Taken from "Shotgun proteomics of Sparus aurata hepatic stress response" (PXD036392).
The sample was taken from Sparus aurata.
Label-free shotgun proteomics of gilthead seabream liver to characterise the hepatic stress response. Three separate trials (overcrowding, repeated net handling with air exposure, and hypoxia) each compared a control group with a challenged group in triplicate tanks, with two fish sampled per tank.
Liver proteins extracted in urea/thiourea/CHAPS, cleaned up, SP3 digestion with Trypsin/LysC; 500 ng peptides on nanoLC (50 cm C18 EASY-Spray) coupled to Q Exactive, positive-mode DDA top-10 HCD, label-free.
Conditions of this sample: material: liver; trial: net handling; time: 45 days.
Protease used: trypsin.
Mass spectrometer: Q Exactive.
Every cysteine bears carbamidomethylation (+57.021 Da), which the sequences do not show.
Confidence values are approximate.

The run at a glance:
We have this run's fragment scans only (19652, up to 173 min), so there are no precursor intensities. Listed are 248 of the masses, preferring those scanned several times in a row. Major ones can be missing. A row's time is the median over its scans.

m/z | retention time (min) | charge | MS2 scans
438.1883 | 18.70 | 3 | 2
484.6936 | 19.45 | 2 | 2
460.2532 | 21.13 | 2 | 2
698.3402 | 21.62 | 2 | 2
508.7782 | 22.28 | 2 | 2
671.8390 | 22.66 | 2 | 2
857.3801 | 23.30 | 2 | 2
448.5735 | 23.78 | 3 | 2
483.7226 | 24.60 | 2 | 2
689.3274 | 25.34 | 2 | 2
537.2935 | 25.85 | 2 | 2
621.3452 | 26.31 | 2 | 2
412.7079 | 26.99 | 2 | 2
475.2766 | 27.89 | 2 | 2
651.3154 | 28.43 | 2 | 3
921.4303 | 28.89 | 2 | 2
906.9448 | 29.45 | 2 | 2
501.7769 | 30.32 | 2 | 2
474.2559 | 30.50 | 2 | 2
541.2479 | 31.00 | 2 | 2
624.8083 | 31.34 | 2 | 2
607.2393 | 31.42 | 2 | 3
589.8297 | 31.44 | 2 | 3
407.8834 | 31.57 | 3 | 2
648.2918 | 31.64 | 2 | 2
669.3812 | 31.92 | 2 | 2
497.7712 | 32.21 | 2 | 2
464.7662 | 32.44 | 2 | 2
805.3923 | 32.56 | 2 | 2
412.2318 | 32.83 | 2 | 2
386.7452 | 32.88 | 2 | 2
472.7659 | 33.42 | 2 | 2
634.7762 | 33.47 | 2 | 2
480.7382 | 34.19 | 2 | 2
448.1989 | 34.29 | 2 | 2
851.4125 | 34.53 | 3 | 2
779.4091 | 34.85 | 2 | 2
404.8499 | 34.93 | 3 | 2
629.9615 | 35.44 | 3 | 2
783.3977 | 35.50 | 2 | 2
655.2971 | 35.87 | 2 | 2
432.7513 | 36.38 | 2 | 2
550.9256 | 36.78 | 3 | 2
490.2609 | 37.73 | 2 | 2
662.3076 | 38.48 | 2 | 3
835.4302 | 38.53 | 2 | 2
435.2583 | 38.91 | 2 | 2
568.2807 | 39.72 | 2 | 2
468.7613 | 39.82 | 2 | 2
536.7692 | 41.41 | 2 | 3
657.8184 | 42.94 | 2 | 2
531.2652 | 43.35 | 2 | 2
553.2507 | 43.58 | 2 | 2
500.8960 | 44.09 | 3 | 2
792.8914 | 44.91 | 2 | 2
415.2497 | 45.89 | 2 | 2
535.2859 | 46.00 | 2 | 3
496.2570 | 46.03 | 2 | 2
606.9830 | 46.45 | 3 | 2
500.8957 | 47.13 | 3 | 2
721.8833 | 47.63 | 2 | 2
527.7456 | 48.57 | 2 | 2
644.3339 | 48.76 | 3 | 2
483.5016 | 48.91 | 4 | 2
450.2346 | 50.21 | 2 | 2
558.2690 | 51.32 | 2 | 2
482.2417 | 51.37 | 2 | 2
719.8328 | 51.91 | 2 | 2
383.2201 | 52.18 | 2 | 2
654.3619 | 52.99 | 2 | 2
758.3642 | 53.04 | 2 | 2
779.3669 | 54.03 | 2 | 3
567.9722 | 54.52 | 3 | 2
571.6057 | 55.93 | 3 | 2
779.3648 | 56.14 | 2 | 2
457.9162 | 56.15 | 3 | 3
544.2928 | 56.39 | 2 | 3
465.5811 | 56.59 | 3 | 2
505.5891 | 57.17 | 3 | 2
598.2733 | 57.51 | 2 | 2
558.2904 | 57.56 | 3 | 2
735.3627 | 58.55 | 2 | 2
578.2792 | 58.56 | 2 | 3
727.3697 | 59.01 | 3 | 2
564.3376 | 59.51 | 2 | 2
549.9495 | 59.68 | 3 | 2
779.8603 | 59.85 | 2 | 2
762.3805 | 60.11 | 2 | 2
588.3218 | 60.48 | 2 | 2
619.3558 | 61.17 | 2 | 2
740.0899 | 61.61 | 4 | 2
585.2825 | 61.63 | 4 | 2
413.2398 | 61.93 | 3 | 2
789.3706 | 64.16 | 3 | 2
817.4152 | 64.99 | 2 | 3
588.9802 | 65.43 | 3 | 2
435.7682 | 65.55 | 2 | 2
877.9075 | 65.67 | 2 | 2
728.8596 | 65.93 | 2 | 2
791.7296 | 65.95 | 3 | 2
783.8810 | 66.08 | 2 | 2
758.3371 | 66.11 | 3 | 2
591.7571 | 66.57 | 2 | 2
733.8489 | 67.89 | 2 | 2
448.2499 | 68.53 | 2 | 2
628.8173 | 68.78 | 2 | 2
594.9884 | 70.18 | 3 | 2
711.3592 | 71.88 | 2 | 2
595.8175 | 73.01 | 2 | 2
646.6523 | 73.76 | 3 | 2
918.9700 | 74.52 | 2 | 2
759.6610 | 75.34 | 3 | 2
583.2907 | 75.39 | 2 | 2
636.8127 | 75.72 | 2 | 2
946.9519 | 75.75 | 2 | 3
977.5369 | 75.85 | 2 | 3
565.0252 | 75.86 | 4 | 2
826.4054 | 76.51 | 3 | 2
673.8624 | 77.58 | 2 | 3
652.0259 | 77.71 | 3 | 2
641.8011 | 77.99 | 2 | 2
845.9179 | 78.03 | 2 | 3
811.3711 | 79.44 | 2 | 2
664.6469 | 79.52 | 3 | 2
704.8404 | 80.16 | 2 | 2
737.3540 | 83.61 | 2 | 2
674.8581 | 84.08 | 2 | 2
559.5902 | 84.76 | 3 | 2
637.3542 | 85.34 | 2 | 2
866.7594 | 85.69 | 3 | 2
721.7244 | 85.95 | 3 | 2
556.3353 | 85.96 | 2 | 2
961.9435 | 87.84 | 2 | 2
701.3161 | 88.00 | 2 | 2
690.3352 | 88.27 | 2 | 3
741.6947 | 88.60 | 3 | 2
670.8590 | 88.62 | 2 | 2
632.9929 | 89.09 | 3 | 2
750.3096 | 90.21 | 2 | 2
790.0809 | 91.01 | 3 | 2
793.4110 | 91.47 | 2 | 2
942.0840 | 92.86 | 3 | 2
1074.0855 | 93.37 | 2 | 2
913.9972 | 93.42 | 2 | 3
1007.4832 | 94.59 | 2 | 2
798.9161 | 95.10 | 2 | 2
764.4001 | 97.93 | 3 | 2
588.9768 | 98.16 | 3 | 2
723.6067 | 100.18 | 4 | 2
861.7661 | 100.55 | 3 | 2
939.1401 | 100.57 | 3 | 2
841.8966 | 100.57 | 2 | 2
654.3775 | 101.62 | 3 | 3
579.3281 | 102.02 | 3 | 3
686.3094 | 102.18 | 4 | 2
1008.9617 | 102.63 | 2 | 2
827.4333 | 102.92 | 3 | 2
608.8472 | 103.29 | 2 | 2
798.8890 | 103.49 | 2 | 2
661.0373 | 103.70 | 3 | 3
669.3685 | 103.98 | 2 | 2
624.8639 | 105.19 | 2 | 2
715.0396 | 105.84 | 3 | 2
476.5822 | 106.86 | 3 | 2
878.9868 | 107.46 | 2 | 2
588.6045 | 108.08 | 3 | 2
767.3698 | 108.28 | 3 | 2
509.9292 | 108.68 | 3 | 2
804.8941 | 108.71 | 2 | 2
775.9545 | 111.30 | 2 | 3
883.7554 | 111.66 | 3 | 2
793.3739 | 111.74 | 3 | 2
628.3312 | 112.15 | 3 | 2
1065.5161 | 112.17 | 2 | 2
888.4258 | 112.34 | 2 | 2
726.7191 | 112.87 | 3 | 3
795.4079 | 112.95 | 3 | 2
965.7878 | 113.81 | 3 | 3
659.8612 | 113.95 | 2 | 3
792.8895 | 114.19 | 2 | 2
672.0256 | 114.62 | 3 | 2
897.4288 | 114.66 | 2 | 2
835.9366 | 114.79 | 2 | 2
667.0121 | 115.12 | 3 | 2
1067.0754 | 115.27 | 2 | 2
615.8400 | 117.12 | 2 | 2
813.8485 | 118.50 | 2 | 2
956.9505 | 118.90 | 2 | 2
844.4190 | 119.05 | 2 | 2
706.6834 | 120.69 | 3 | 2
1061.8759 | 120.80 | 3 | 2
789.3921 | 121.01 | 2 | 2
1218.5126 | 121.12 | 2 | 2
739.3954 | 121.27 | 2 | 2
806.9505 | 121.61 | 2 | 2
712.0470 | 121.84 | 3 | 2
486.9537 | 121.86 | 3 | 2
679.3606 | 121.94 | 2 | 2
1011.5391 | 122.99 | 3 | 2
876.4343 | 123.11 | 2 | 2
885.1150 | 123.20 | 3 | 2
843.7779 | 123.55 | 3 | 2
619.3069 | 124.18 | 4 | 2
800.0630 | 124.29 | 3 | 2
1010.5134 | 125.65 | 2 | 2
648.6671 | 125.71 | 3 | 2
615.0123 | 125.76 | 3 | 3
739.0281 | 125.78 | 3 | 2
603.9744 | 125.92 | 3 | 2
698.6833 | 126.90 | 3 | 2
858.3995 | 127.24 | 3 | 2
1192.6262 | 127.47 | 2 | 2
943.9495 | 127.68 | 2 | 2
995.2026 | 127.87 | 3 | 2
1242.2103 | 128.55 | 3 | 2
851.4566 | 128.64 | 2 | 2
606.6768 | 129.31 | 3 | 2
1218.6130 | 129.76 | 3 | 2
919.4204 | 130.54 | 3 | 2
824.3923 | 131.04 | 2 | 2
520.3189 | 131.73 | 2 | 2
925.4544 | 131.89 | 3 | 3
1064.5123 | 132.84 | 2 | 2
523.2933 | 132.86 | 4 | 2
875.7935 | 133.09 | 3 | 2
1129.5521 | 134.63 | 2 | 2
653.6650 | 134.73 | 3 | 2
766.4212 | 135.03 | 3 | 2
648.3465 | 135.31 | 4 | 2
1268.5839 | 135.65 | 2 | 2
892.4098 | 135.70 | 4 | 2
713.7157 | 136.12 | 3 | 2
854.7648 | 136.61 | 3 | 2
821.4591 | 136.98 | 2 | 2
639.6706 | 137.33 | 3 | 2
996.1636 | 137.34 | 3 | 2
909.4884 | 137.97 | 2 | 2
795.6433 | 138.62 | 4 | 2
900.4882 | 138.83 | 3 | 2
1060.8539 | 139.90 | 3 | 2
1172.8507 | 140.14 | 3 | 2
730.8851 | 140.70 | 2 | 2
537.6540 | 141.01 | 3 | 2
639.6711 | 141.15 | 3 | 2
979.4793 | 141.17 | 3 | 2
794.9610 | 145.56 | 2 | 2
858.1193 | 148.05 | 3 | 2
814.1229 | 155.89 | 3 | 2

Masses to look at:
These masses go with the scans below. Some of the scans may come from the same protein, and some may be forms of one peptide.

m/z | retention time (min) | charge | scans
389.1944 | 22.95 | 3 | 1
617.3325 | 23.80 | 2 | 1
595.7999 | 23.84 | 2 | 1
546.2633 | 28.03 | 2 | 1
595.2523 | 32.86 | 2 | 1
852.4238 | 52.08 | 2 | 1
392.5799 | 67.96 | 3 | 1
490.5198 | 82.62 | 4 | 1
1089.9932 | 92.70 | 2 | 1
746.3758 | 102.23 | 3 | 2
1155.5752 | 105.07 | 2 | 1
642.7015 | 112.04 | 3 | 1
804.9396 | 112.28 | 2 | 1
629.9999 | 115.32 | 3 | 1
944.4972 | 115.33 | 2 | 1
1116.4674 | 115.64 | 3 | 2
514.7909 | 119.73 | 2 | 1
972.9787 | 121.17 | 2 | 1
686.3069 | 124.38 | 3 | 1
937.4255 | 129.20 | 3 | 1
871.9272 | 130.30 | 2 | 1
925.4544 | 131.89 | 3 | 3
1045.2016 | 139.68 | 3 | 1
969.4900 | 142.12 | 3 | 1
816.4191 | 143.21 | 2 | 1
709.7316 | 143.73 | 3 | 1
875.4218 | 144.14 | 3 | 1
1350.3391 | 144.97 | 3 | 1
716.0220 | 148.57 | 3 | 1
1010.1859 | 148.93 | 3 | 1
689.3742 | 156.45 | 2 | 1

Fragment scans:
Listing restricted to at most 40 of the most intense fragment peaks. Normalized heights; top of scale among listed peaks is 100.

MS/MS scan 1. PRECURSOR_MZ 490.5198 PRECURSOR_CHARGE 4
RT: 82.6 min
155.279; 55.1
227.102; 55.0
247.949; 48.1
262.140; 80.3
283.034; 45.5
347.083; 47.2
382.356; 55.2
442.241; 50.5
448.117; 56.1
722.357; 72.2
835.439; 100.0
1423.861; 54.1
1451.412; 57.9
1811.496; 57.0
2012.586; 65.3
Assignments: 262.140 y2 | 722.357 b6 | 835.439 b7
Plausible peptides:
#1 GHRIEEIPEVPLVVEDK (prob. 60%)
#2 none of these (prob. 40%)

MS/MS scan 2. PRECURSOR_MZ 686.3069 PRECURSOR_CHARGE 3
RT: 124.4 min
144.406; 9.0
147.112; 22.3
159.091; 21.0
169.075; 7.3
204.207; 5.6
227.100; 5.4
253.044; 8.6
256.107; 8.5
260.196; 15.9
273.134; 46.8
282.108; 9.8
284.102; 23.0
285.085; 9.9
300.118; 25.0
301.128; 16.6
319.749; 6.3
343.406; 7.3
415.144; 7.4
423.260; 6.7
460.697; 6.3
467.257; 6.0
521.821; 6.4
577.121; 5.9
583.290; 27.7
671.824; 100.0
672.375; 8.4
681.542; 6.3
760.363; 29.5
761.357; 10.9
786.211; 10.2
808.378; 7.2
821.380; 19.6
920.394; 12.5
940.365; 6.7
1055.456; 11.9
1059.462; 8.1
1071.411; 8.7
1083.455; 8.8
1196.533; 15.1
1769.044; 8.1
Assignments: 147.112 y1 | 159.091 Imm-W | 260.196 y2 | 273.134 a2 | 282.108 internal-DPS-H2O | 284.102 b2-NH3 | 300.118 internal-DPS | 301.128 b2 | 415.144 internal-DPSD | 423.260 y3 | 583.290 y4 | 671.824 y10 2+ | 760.363 internal-PRDYID | 821.380 y13 2+ | 1055.456 a9 | 1083.455 b9
Plausible peptides:
#1 NWDPSDPRDYIDCYLK (prob. 99%)

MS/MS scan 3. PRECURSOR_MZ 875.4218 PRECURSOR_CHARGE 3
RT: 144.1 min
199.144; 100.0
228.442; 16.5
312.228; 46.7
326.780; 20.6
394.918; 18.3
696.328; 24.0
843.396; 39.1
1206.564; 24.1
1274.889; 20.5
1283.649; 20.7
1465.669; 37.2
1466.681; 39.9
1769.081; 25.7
Assignments: 199.144 b2 | 312.228 b3 | 696.328 y6 | 843.396 y7 | 1465.669 y13 | 1466.681 y13 isotope
Plausible peptides:
#1 VVLLPECFNSPYGTGFFASYAER (prob. 60%)
#2 none of these (prob. 40%)

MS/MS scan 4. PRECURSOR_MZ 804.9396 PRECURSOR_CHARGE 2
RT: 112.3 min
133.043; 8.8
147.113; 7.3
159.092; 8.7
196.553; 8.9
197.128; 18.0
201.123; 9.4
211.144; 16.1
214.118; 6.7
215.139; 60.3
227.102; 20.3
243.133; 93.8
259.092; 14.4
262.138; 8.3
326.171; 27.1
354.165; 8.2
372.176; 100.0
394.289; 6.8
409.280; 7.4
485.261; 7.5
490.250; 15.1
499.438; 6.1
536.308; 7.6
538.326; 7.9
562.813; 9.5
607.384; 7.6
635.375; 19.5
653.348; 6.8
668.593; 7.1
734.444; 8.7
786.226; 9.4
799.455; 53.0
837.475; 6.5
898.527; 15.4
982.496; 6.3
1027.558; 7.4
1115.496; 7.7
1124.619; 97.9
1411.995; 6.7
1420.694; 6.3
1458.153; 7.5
Assignments: 147.113 y1 | 197.128 internal-VP | 211.144 internal-IP | 215.139 a2 | 227.102 internal-PE | 243.133 b2 | 259.092 internal-EE | 262.138 y2 | 326.171 internal-PEV | 354.165 b3-H2O | 372.176 b3 | 409.280 internal-VPLV | 485.261 b4 | 490.250 y4 | 536.308 internal-PEVPL | 538.326 internal-PLVVE | 562.813 y10 2+ | 635.375 internal-PEVPLV | 653.348 internal-PLVVED | 799.455 y7 | 898.527 y8 | 1027.558 y9 | 1124.619 y10
Plausible peptides:
#1 IEEIPEVPLVVEDK (prob. 99%)

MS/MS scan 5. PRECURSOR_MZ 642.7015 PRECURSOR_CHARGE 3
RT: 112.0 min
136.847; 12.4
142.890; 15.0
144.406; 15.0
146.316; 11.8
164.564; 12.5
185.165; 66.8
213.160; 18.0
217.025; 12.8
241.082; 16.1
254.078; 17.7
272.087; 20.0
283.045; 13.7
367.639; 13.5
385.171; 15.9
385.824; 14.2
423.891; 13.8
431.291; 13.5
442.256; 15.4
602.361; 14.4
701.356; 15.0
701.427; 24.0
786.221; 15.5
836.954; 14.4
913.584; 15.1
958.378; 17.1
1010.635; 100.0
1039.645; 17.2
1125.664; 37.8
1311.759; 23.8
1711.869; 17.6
Assignments: 185.165 a2 | 213.160 b2 | 602.361 y5 | 701.427 y6 | 913.584 y8 | 1010.635 y9 | 1125.664 y10 | 1311.759 y12
Plausible peptides:
#1 VIDSSLSVDPLVVELGKR (prob. 90%)

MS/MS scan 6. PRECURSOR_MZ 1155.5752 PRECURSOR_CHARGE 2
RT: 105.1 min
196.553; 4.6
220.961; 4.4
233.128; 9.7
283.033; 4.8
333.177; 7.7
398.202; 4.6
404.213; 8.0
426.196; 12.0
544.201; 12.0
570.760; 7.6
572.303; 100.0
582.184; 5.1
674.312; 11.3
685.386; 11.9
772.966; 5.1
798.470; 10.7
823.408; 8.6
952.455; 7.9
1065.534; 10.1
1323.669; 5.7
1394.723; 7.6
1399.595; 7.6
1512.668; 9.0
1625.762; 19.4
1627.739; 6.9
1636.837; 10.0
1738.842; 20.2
Assignments: 233.128 a2 | 333.177 y3 | 404.213 y4 | 426.196 internal-PAAGE | 544.201 b5-NH3 | 572.303 y6 | 674.312 b6 | 685.386 y7 | 798.470 y8 | 1323.669 y12 | 1399.595 b12 | 1512.668 b13 | 1625.762 b14 | 1636.837 y15 | 1738.842 b15
Plausible peptides:
#1 PYEGNILEADCHILIPAAGEK (prob. 90%)

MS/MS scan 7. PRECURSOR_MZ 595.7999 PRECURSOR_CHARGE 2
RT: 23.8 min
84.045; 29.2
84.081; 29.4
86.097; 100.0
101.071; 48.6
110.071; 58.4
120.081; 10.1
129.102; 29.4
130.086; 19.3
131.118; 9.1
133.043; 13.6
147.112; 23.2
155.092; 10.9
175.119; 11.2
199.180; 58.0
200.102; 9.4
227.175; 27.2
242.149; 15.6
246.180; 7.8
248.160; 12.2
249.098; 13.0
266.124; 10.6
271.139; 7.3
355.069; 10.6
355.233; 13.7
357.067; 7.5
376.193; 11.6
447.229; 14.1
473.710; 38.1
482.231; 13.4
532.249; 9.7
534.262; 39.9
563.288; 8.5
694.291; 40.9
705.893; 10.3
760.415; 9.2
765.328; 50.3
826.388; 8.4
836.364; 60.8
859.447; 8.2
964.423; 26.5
Assignments: 84.045 Imm-Q-NH3 | 86.097 Imm-L/I | 101.071 Imm-Q | 133.043 Imm-C(cam) | 175.119 y1 | 199.180 a2 | 200.102 internal-QA | 227.175 b2 | 242.149 internal-LQ | 271.139 internal-QAA | 355.233 b3 | 376.193 y3 | 447.229 y4 | 473.710 y9-H2O 2+ | 534.262 y5 | 694.291 y6 | 765.328 y7 | 836.364 y8 | 964.423 y9
Plausible peptides:
#1 LLQAACSASNR (prob. 99%)

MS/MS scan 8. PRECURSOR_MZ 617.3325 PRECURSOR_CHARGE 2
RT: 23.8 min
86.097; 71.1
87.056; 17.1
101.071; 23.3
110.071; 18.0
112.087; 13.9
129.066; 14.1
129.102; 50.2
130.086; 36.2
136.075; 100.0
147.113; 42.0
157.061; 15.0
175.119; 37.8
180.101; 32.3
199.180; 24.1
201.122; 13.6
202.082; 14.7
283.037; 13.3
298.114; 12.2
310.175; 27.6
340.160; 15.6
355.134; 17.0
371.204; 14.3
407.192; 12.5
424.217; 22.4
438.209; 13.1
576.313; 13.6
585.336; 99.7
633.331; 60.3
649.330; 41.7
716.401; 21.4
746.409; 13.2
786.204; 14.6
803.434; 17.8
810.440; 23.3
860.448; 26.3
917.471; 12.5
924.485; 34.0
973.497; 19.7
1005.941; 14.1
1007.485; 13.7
Assignments: 86.097 Imm-L/I | 87.056 Imm-N | 101.071 Imm-Q | 112.087 Imm-R-NH3 | 129.102 y1-H2O | 130.086 y1-NH3 | 136.075 Imm-Y | 147.113 y1 | 199.180 a2 | 201.122 internal-LS | 310.175 y2 | 340.160 internal-PQN | 407.192 y3-NH3 | 424.217 y3 | 585.336 b5 | 649.330 y5 | 810.440 b7 | 924.485 b8 | 1007.485 y8
Plausible peptides:
#1 LLSRDPQNYK (prob. 99%)

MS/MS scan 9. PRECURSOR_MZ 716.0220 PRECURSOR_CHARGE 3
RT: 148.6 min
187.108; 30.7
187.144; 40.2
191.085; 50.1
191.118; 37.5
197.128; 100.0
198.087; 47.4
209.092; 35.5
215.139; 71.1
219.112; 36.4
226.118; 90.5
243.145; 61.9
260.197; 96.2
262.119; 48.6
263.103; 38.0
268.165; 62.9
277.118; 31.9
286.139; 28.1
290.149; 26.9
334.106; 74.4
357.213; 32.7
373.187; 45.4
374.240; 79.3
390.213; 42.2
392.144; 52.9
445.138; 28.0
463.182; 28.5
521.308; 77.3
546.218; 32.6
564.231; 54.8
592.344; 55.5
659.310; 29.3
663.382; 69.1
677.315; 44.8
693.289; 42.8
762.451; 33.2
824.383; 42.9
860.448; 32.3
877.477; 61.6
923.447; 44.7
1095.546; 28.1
Assignments: 187.144 a2 | 191.118 internal-AF-CO | 197.128 b2-H2O | 215.139 b2 | 219.112 internal-AF | 243.145 internal-NK | 260.197 y2 | 262.119 internal-FN | 263.103 internal-DF | 268.165 b3-H2O | 277.118 internal-FE | 286.139 internal-DVA | 290.149 internal-AAF | 334.106 internal-SMD | 357.213 y3-NH3 | 374.240 y3 | 390.213 internal-FNK | 392.144 internal-FED | 463.182 internal-AFED | 521.308 y4 | 592.344 y5 | 659.310 b6-H2O | 663.382 y6 | 677.315 b6 | 762.451 y7 | 824.383 b7 | 860.448 y8-NH3 | 877.477 y8 | 923.447 b8 | 1095.546 y10
Plausible peptides:
#1 ITAFEDFVQSMDVAAFNKI (prob. 99%)

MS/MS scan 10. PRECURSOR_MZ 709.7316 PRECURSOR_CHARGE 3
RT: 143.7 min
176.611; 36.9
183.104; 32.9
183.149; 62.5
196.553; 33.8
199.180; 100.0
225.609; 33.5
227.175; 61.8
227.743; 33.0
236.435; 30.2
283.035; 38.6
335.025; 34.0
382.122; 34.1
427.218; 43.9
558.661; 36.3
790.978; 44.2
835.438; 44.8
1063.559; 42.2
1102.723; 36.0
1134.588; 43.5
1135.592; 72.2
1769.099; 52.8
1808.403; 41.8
Assignments: 199.180 a2 | 227.175 b2 | 427.218 internal-PISE | 835.438 y6 | 1063.559 y8 | 1134.588 y9
Plausible peptides:
#1 LLQPISEVIAEVQQFREK (prob. 60%)
#2 none of these (prob. 40%)

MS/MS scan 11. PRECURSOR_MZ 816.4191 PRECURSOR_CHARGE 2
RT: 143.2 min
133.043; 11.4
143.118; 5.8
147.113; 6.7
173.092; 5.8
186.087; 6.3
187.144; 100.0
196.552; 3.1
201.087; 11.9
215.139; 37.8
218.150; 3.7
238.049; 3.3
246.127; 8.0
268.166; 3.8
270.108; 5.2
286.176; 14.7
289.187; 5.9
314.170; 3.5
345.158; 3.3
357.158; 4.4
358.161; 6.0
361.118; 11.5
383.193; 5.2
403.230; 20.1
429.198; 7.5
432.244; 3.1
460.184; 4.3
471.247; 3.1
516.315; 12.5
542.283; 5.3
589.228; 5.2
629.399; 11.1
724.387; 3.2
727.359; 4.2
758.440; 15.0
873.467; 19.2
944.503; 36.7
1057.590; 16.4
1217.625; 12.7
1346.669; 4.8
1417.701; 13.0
Assignments: 133.043 Imm-C(cam) | 147.113 y1 | 173.092 internal-AE-CO | 186.087 internal-NA | 187.144 a2 | 201.087 internal-AE | 215.139 b2 | 218.150 y2 | 268.166 b3-H2O | 286.176 b3 | 289.187 y3 | 314.170 internal-IAE | 345.158 internal-CLA | 358.161 internal-DEL | 361.118 internal-AEC | 403.230 y4 | 429.198 internal-LADE | 460.184 internal-CLAD | 471.247 internal-DELI | 516.315 y5 | 629.399 y6 | 758.440 y7 | 873.467 y8 | 944.503 y9 | 1057.590 y10 | 1217.625 y11 | 1346.669 y12 | 1417.701 y13
Plausible peptides:
#1 TIAECLADELINAAK (prob. 99%)

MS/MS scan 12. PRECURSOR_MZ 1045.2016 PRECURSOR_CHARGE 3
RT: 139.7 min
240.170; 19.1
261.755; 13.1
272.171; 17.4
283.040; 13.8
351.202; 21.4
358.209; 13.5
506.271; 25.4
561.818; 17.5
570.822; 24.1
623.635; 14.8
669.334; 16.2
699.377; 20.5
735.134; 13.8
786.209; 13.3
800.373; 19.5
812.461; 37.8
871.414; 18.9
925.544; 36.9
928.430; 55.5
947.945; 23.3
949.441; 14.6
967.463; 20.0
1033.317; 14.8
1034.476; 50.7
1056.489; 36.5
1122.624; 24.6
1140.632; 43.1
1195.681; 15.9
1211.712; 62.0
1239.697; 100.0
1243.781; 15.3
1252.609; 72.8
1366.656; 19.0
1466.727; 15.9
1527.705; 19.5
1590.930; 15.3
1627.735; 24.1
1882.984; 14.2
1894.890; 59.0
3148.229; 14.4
Assignments: 272.171 y2 | 506.271 y4 | 561.818 b10-H2O 2+ | 570.822 b10 2+ | 669.334 y5 | 699.377 b6 | 800.373 y6 | 812.461 b7 | 871.414 y7 | 925.544 b8 | 928.430 y8 | 947.945 y17 2+ | 1056.489 y9 | 1122.624 b10-H2O | 1140.632 b10 | 1211.712 a11 | 1239.697 b11 | 1252.609 y11 | 1366.656 y12 | 1627.735 y14 | 1894.890 y17
Plausible peptides:
#1 ARLTEQILNTVPGITCNPVQGAMYSFPR (prob. 99%)

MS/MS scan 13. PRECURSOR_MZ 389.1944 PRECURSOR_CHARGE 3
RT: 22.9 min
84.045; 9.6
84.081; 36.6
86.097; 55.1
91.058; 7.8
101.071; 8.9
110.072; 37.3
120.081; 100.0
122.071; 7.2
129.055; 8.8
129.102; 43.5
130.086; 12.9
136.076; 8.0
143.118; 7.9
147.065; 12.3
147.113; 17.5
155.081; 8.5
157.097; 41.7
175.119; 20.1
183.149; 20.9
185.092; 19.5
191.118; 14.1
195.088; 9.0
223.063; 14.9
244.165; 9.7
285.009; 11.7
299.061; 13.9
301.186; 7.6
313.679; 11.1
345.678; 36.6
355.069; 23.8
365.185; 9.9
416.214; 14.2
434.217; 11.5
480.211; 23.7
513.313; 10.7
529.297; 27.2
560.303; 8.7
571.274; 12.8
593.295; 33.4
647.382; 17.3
Assignments: 110.072 Imm-H | 120.081 Imm-F | 175.119 y1 | 195.088 b2 | 434.217 y3 | 571.274 y4
Plausible peptides:
#1 GHFGPVHCVR (prob. 90%)

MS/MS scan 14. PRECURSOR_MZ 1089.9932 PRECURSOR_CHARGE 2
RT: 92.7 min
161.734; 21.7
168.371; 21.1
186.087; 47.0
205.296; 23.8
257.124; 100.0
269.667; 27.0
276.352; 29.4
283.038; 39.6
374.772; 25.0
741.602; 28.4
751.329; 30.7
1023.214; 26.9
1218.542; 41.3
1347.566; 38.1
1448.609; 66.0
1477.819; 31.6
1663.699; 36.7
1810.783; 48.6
Assignments: 186.087 b2 | 257.124 b3 | 751.329 y6 | 1347.566 y11 | 1448.609 y12
Plausible peptides:
#1 GQALFDVTEGCHLSCLDEK (prob. 90%)

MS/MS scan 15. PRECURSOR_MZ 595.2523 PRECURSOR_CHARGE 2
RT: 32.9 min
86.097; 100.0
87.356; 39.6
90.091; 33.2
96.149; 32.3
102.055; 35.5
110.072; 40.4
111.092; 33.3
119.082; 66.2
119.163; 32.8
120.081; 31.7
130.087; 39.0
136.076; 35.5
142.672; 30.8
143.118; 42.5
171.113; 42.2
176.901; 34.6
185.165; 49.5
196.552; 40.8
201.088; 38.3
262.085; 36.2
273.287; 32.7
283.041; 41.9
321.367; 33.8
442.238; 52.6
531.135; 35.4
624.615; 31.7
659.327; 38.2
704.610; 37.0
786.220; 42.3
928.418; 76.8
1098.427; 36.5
Assignments: 86.097 Imm-L/I | 136.076 Imm-Y | 262.085 b2 | 928.418 y7
Plausible peptides:
#1 TCCTLDYTR (prob. 60%)
#2 none of these (prob. 40%)

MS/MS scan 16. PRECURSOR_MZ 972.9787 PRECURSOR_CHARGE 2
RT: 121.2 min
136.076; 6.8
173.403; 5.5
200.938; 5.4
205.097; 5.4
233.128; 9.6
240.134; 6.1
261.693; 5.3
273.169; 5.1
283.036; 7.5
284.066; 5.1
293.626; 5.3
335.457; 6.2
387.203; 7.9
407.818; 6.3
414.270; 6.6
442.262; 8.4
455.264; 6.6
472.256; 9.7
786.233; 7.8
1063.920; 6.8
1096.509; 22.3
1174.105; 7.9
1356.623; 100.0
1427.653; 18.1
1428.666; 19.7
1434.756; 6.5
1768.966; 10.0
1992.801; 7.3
Assignments: 136.076 Imm-Y | 205.097 b2 | 387.203 b4-H2O | 1096.509 y9 | 1356.623 y11 | 1427.653 y12 | 1428.666 y12 isotope
Plausible peptides:
#1 FGVTLAPYPYEICATSR (prob. 90%)

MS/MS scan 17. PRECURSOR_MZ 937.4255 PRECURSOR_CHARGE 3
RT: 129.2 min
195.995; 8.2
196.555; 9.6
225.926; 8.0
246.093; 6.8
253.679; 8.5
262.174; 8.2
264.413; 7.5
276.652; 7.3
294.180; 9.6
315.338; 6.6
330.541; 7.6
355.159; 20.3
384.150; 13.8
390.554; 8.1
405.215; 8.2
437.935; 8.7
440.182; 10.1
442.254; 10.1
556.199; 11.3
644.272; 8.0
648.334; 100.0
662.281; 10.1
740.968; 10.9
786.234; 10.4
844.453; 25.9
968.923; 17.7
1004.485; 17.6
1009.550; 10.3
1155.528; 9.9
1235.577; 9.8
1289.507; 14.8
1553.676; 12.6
Assignments: 294.180 y2 | 355.159 internal-PEQ | 384.150 internal-PGND | 405.215 y3-NH3 | 556.199 internal-PGNDGD | 644.272 b6-H2O | 648.334 y5 | 662.281 b6 | 844.453 y7 | 968.923 y17 2+ | 1004.485 y8 | 1553.676 y13
Plausible peptides:
#1 SSEMNILVPGNDGDFTECPVPEQFK (prob. 90%)

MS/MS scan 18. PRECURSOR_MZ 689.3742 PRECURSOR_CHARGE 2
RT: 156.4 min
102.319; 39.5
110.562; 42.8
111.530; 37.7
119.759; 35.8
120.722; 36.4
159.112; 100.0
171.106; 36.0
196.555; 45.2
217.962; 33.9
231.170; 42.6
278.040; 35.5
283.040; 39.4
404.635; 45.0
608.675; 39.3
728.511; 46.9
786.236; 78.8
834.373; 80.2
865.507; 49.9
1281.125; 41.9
Assignments: 159.112 a2 | 231.170 y2 | 834.373 b7
Plausible peptides:
#1 VSAFQDWILSVL (prob. 60%)
#2 none of these (prob. 40%)

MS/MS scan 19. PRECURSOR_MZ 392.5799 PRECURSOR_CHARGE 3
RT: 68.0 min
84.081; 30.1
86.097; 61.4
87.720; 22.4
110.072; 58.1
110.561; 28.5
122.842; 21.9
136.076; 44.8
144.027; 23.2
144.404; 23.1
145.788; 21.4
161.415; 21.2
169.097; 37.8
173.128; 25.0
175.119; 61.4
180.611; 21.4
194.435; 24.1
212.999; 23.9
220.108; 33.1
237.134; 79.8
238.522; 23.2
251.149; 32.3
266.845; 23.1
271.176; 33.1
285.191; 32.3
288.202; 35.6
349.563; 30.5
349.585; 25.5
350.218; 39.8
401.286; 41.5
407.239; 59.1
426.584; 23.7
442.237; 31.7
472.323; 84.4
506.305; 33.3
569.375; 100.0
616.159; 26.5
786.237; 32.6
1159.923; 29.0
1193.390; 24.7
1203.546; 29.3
Assignments: 86.097 Imm-L/I | 110.072 Imm-H | 169.097 internal-PA | 175.119 y1 | 237.134 b2 | 251.149 internal-HL | 271.176 y2-NH3 | 285.191 y5 2+ | 288.202 y2 | 350.218 b3 | 401.286 y3 | 407.239 b4 | 472.323 y4 | 506.305 b5 | 569.375 y5
Plausible peptides:
#1 VHLGVTPAILR (prob. 99%)

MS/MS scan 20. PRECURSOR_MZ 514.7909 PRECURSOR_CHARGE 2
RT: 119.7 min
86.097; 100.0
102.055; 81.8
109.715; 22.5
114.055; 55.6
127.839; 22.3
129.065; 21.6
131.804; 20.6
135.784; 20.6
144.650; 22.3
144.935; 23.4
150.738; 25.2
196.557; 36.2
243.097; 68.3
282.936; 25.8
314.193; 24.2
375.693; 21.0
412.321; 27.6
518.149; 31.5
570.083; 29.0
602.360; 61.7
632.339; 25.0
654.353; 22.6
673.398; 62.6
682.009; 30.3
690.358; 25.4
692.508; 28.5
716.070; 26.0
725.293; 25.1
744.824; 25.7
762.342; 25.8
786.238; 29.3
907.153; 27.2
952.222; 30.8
Assignments: 86.097 Imm-L/I | 102.055 Imm-E | 114.055 b1 | 243.097 b2 | 602.360 y5 | 673.398 y6
Plausible peptides:
#1 [Acetyl]-AELASLVQR (prob. 99%)

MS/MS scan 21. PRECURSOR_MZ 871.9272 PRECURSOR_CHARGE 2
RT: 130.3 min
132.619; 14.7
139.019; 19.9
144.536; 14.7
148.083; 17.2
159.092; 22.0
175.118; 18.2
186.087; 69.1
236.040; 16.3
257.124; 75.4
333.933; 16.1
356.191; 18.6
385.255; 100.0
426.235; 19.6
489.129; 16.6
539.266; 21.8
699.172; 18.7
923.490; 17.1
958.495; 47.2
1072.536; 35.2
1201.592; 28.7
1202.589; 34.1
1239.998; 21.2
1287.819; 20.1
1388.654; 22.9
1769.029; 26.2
Assignments: 159.092 Imm-W | 175.118 y1 | 186.087 b2 | 257.124 b3 | 356.191 b4 | 385.255 y3 | 958.495 y8 | 1072.536 y9 | 1201.592 y10 | 1202.589 y10 isotope
Plausible peptides:
#1 NAAVWENPDVFDPLR (prob. 99%)

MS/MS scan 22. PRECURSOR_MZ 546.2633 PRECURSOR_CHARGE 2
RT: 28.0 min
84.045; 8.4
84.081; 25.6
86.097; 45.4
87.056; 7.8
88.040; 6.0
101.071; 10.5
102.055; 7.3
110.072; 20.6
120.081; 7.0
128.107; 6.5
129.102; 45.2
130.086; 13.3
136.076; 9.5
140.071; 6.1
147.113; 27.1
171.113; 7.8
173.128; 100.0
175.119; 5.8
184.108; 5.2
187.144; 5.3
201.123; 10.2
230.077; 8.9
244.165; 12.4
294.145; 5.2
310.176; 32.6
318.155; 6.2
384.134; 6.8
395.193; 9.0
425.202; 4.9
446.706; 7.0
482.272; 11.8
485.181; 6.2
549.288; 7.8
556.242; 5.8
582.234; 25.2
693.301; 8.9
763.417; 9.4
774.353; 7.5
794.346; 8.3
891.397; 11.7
Assignments: 84.081 Imm-K-NH3 | 86.097 Imm-L/I | 88.040 Imm-D | 110.072 Imm-H | 129.102 y1-H2O | 130.086 y1-NH3 | 136.076 Imm-Y | 147.113 y1 | 173.128 a2 | 201.123 b2 | 310.176 y2 | 384.134 internal-HMD | 425.202 y3 | 485.181 internal-THMD | 556.242 y4 | 582.234 internal-PTHMD | 693.301 y5 | 794.346 y6 | 891.397 y7
Plausible peptides:
#1 SIPTHMDYK (prob. 99%)

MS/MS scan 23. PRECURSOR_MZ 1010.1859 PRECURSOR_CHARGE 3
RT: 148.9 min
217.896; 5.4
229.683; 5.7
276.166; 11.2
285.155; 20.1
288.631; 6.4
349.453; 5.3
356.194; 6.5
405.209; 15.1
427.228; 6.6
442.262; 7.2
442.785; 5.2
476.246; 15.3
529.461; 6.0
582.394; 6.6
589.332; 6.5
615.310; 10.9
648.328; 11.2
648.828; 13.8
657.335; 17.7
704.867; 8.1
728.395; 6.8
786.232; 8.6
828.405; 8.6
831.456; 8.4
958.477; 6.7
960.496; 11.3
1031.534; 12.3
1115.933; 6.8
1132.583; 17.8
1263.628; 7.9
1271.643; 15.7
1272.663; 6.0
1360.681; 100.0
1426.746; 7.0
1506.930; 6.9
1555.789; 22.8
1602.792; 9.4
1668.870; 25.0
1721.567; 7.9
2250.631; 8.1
Assignments: 276.166 y2 | 285.155 b3 | 356.194 b4 | 405.209 y3 | 427.228 b5 | 476.246 y4 | 589.332 y5 | 648.328 b12-H2O 2+ | 648.828 b12-H2O 2+ isotope | 657.335 b12 2+ | 704.867 b13-H2O 2+ | 828.405 b8 | 831.456 y7 | 960.496 y8 | 1031.534 y9 | 1132.583 y10 | 1263.628 y11 | 1360.681 y12 | 1426.746 b13 | 1555.789 b14 | 1602.792 y14 | 1668.870 b15
Plausible peptides:
#1 NAVAACQIIRDTLELPMTAEELLAETR (prob. 99%)

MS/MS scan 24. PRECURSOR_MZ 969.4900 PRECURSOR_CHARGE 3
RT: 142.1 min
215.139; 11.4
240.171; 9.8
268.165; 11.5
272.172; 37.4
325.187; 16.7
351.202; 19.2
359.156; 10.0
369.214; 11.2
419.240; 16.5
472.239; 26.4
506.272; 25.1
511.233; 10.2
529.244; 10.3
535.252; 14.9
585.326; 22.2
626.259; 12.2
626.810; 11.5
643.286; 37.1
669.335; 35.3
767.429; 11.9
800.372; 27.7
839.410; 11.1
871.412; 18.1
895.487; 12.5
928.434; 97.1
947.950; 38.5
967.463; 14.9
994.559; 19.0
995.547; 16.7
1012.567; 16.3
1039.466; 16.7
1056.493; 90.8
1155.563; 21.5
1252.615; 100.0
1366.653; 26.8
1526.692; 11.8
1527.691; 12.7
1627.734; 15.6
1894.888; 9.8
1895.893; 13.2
Against scan 12, the neutral mass is about 227.13 Da lighter. The peaks in common include that scan's y7, y8, y9, y11, y12, y14, y17 and y17 2+. Moved by the same mass: that scan's b6 to 472.239 (b4 here), b7 to 585.326 (b5 here), b11 to 1012.567 (b9 here).
Assignments: 215.139 b2 | 268.165 internal-PGI | 272.172 y2 | 325.187 internal-PVQ | 359.156 internal-TEQ | 369.214 internal-PGIT | 419.240 y3 | 472.239 b4 | 506.272 y4 | 529.244 internal-PGITC | 585.326 b5 | 626.810 y11 2+ | 643.286 internal-PGITCN | 669.335 y5 | 800.372 y6 | 871.412 y7 | 895.487 b8-H2O | 928.434 y8 | 947.950 y17 2+ | 994.559 b9-H2O | 995.547 b9-NH3 | 1012.567 b9 | 1039.466 y9-NH3 | 1056.493 y9 | 1155.563 y10 | 1252.615 y11 | 1366.653 y12 | 1526.692 y13 | 1527.691 y13 isotope | 1627.734 y14 | 1894.888 y17 | 1895.893 y17 isotope
Plausible peptides:
#1 LTEQILNTVPGITCNPVQGAMYSFPR (prob. 99%)

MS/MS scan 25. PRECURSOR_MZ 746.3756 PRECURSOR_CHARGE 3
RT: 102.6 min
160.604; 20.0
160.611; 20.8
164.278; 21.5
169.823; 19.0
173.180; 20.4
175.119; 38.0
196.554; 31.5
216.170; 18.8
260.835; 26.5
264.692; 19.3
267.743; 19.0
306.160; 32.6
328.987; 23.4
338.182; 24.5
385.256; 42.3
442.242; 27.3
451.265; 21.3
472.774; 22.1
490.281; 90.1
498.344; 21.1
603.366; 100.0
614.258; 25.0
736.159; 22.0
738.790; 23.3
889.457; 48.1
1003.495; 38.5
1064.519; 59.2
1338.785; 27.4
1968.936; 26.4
Assignments: 175.119 y1 | 306.160 y2 | 338.182 internal-TVH | 451.265 b4 | 490.281 y4 | 603.366 y5 | 614.258 internal-PGWTGD | 889.457 y8 | 1003.495 y9 | 1064.519 b10
Plausible peptides:
#1 ITVHPGWTGDLGNGNDIAIMR (prob. 90%)

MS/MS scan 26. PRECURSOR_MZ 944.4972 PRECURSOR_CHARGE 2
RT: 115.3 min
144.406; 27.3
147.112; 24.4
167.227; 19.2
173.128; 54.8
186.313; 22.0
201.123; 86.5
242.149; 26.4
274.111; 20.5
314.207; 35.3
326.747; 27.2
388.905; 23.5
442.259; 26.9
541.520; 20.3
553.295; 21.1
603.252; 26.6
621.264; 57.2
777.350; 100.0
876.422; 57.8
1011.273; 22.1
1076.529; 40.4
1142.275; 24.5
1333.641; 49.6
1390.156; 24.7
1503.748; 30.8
Assignments: 147.112 y1 | 173.128 a2 | 201.123 b2 | 242.149 internal-IAG | 314.207 b3 | 442.259 b5 | 603.252 y5-H2O | 621.264 y5 | 777.350 y7 | 876.422 y8 | 1076.529 y10 | 1333.641 y12 | 1503.748 y14
Plausible peptides:
#1 TVIAGLEQSLVGVCEGQK (prob. 99%)

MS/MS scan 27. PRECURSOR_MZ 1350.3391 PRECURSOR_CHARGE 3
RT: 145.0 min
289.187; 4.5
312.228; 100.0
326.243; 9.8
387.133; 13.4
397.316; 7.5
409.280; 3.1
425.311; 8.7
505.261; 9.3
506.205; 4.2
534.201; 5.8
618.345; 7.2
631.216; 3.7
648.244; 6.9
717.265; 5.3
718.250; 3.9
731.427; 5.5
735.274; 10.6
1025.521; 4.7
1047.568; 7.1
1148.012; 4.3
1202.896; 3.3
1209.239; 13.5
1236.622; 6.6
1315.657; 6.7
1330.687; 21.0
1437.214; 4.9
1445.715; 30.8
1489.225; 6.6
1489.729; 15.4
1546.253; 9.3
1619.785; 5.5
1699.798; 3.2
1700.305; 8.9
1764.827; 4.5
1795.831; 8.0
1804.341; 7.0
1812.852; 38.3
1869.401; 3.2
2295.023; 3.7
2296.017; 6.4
Assignments: 289.187 y3 | 312.228 b3 | 326.243 internal-VLL | 387.133 internal-PEC | 397.316 a4 | 425.311 b4 | 505.261 y5 | 534.201 internal-PECF | 618.345 y6 | 648.244 internal-PECFN | 731.427 y7 | 735.274 internal-PECFNS | 1025.521 y19 2+ | 1047.568 y10 | 1236.622 y23 2+ | 1315.657 y25 2+ | 1330.687 y13 | 1445.715 y27 2+ | 1489.225 y28 2+ | 1489.729 y28 2+ isotope | 1546.253 y29 2+ | 1619.785 y30 2+ | 1699.798 y31 2+ | 1700.305 y31 2+ isotope | 1764.827 b16-NH3 | 1804.341 y33-NH3 2+ | 1812.852 y33 2+ | 1869.401 y34 2+
Plausible peptides:
#1 VVLLPECFNSPYGTGFFASYAERIPGESTQLLSEAAK (prob. 90%)

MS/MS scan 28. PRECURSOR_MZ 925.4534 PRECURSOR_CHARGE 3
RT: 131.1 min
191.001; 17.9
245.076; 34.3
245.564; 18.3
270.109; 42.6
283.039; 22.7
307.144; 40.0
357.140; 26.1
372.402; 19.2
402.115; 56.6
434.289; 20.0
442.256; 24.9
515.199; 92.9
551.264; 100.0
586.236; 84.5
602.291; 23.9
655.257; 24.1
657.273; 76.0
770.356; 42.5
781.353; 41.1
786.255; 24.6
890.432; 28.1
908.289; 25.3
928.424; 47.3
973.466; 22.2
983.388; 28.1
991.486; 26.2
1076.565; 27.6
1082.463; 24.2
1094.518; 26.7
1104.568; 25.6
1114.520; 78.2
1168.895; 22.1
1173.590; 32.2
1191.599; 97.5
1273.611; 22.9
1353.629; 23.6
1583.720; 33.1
Assignments: 270.109 internal-PGD | 307.144 y2 | 357.140 internal-SPGD | 551.264 y4 | 781.353 y6 | 890.432 b7 | 928.424 y7 | 973.466 b8-H2O | 991.486 b8 | 1076.565 a9 | 1104.568 b9 | 1114.520 y9 | 1173.590 b10-H2O | 1191.599 b10 | 1583.720 y14
Plausible peptides:
#1 IRFQESETLSPGDSLSVFETPFCK (prob. 90%)

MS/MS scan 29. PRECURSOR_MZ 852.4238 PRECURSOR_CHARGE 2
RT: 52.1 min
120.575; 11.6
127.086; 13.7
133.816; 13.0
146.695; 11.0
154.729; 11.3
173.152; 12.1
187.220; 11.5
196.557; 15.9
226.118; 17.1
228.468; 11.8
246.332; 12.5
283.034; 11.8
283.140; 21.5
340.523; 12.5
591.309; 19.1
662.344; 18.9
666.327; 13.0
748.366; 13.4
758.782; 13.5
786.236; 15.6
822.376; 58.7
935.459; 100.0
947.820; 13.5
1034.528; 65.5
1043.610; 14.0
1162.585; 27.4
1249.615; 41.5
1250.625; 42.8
Assignments: 226.118 internal-PQ | 283.140 internal-GPQ | 591.309 y5 | 662.344 y6 | 822.376 y7 | 935.459 y8 | 1034.528 y9 | 1162.585 y10 | 1249.615 y11 | 1250.625 y11 isotope
Plausible peptides:
#1 TAGPQSQVLCASTVER (prob. 90%)

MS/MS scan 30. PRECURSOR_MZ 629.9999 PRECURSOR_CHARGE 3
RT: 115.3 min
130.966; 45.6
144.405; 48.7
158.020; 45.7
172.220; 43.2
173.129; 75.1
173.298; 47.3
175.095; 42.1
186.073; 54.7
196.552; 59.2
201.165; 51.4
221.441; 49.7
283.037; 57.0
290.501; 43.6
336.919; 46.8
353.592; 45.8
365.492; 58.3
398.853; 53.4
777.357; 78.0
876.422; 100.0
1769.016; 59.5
Assignments: 173.129 a2 | 777.357 y7 | 876.422 y8
Plausible peptides:
#1 TVIAGLEQSLVGVCEGQK (prob. 60%)
#2 none of these (prob. 40%)

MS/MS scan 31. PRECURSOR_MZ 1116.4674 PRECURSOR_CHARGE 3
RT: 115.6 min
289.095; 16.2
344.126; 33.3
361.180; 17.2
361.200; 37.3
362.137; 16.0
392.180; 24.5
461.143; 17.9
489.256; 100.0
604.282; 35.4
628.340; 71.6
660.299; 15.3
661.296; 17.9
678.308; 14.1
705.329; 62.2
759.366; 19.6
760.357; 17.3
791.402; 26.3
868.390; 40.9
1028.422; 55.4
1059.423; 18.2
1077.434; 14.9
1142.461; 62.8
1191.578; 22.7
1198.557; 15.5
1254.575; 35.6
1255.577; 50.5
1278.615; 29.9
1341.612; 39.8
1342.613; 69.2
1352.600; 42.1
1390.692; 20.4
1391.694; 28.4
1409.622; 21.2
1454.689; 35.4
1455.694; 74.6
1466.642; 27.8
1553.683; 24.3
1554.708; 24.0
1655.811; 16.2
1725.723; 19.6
Assignments: 289.095 internal-CQ | 344.126 b3-H2O | 361.200 y2 | 362.137 b3 | 461.143 internal-CQGD | 489.256 y4 | 604.282 y5 | 705.329 y6 | 868.390 y7 | 1028.422 y8 | 1059.423 b11-H2O | 1077.434 b11 | 1142.461 y9 | 1352.600 y11 | 1409.622 y12 | 1466.642 y13 | 1553.683 y14 | 1725.723 y16
Plausible peptides:
#1 ETMVCAGGDGVISGCQGDSGGPLNCYTDGAWR (prob. 90%)

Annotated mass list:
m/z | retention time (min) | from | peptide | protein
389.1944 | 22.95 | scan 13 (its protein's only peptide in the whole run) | GHFGPVHCVR | STRAP (rests on one peptide)
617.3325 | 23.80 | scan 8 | LLSRDPQNYK | OPLAH
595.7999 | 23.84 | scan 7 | LLQAACSASNR | MMS19
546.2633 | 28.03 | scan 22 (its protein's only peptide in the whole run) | SIPTHMDYK | SPCS1 (rests on one peptide)
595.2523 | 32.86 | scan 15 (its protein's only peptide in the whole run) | TCCTLDYTR (uncertain) | RGR, if the peptide is right (rests on one peptide)
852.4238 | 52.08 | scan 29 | TAGPQSQVLCASTVER | ADD1
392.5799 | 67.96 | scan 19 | VHLGVTPAILR | TPP1
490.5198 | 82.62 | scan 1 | GHRIEEIPEVPLVVEDK (uncertain) | RPL4, if the peptide is right
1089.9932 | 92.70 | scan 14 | GQALFDVTEGCHLSCLDEK | TPP1
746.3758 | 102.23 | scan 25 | ITVHPGWTGDLGNGNDIAIMR | Elastase-1-like (A0A671XNM8)
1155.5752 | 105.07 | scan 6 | PYEGNILEADCHILIPAAGEK | GLUD2
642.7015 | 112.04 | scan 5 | VIDSSLSVDPLVVELGKR | fkbp11
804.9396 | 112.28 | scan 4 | IEEIPEVPLVVEDK | RPL4
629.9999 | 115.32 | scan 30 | TVIAGLEQSLVGVCEGQK (uncertain) | fkbp11, if the peptide is right
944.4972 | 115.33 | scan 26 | TVIAGLEQSLVGVCEGQK | fkbp11
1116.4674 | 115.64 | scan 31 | ETMVCAGGDGVISGCQGDSGGPLNCYTDGAWR | Elastase-1-like (A0A671XNM8)
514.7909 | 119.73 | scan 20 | [Acetyl]-AELASLVQR | CAP1
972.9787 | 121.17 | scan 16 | FGVTLAPYPYEICATSR | Cytochrome P450, family 2, subfamily P, polypeptide 6 (A0A671V956)
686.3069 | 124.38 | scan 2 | NWDPSDPRDYIDCYLK | Cytochrome P450, family 2, subfamily P, polypeptide 6 (A0A671V956)
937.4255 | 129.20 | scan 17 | SSEMNILVPGNDGDFTECPVPEQFK | CAP1
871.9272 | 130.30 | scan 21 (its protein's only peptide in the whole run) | NAAVWENPDVFDPLR | aromatase (A0A671WRG2) (rests on one peptide)
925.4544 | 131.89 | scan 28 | IRFQESETLSPGDSLSVFETPFCK | NIT2
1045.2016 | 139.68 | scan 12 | ARLTEQILNTVPGITCNPVQGAMYSFPR | alanine transaminase (B6A7X7)
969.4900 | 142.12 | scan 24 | LTEQILNTVPGITCNPVQGAMYSFPR | alanine transaminase (B6A7X7)
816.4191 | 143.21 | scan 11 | TIAECLADELINAAK | PPT2
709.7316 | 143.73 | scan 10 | LLQPISEVIAEVQQFREK (uncertain) | CAP1, if the peptide is right
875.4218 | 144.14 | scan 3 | VVLLPECFNSPYGTGFFASYAER (uncertain) | NIT2, if the peptide is right
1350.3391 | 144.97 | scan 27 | VVLLPECFNSPYGTGFFASYAERIPGESTQLLSEAAK | NIT2
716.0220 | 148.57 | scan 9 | ITAFEDFVQSMDVAAFNKI | EEF1B2
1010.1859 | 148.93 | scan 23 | NAVAACQIIRDTLELPMTAEELLAETR | PUDP
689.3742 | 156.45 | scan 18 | VSAFQDWILSVL (uncertain) | Elastase-1-like (A0A671XNM8), if the peptide is right

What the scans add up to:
- Scans 2 and 16: 2 peptides of Cytochrome P450, family 2, subfamily P, polypeptide 6 (LOC115591593, A0A671V956). These scans cover residues 293-308 and 511-527 of its 527 residues.
- Scans 5 and 26: 2 peptides of peptidylprolyl isomerase (fkbp11, A0A671X563). These scans cover residues 71-106 of its 196 residues. Scan 30 may belong here too.
- Scans 12 and 24: 2 peptides of alanine transaminase (B6A7X7). These scans cover residues 408-435 of its 514 residues.
- Scans 14 and 19: 2 peptides of Tripeptidyl-peptidase 1 (TPP1, A0A671XNG4). These scans cover residues 205-215 and 522-540 of its 573 residues.
- Scans 17 and 20: 2 peptides of Adenylyl cyclase-associated protein (CAP1, A0A671U7N5). These scans cover residues 2-10 and 436-460 of its 477 residues. Scan 10 may belong here too.
- Scans 25 and 31: 2 peptides of Elastase-1-like (LOC115570425, A0A671XNM8). These scans cover residues 120-140 and 212-243 of its 279 residues. Scan 18 may belong here too.
- Scans 27 and 28: 2 peptides of omega-amidase (NIT2, A0A671VY50). These scans cover residues 45-81 and 131-154 of its 286 residues. Scan 3 may belong here too.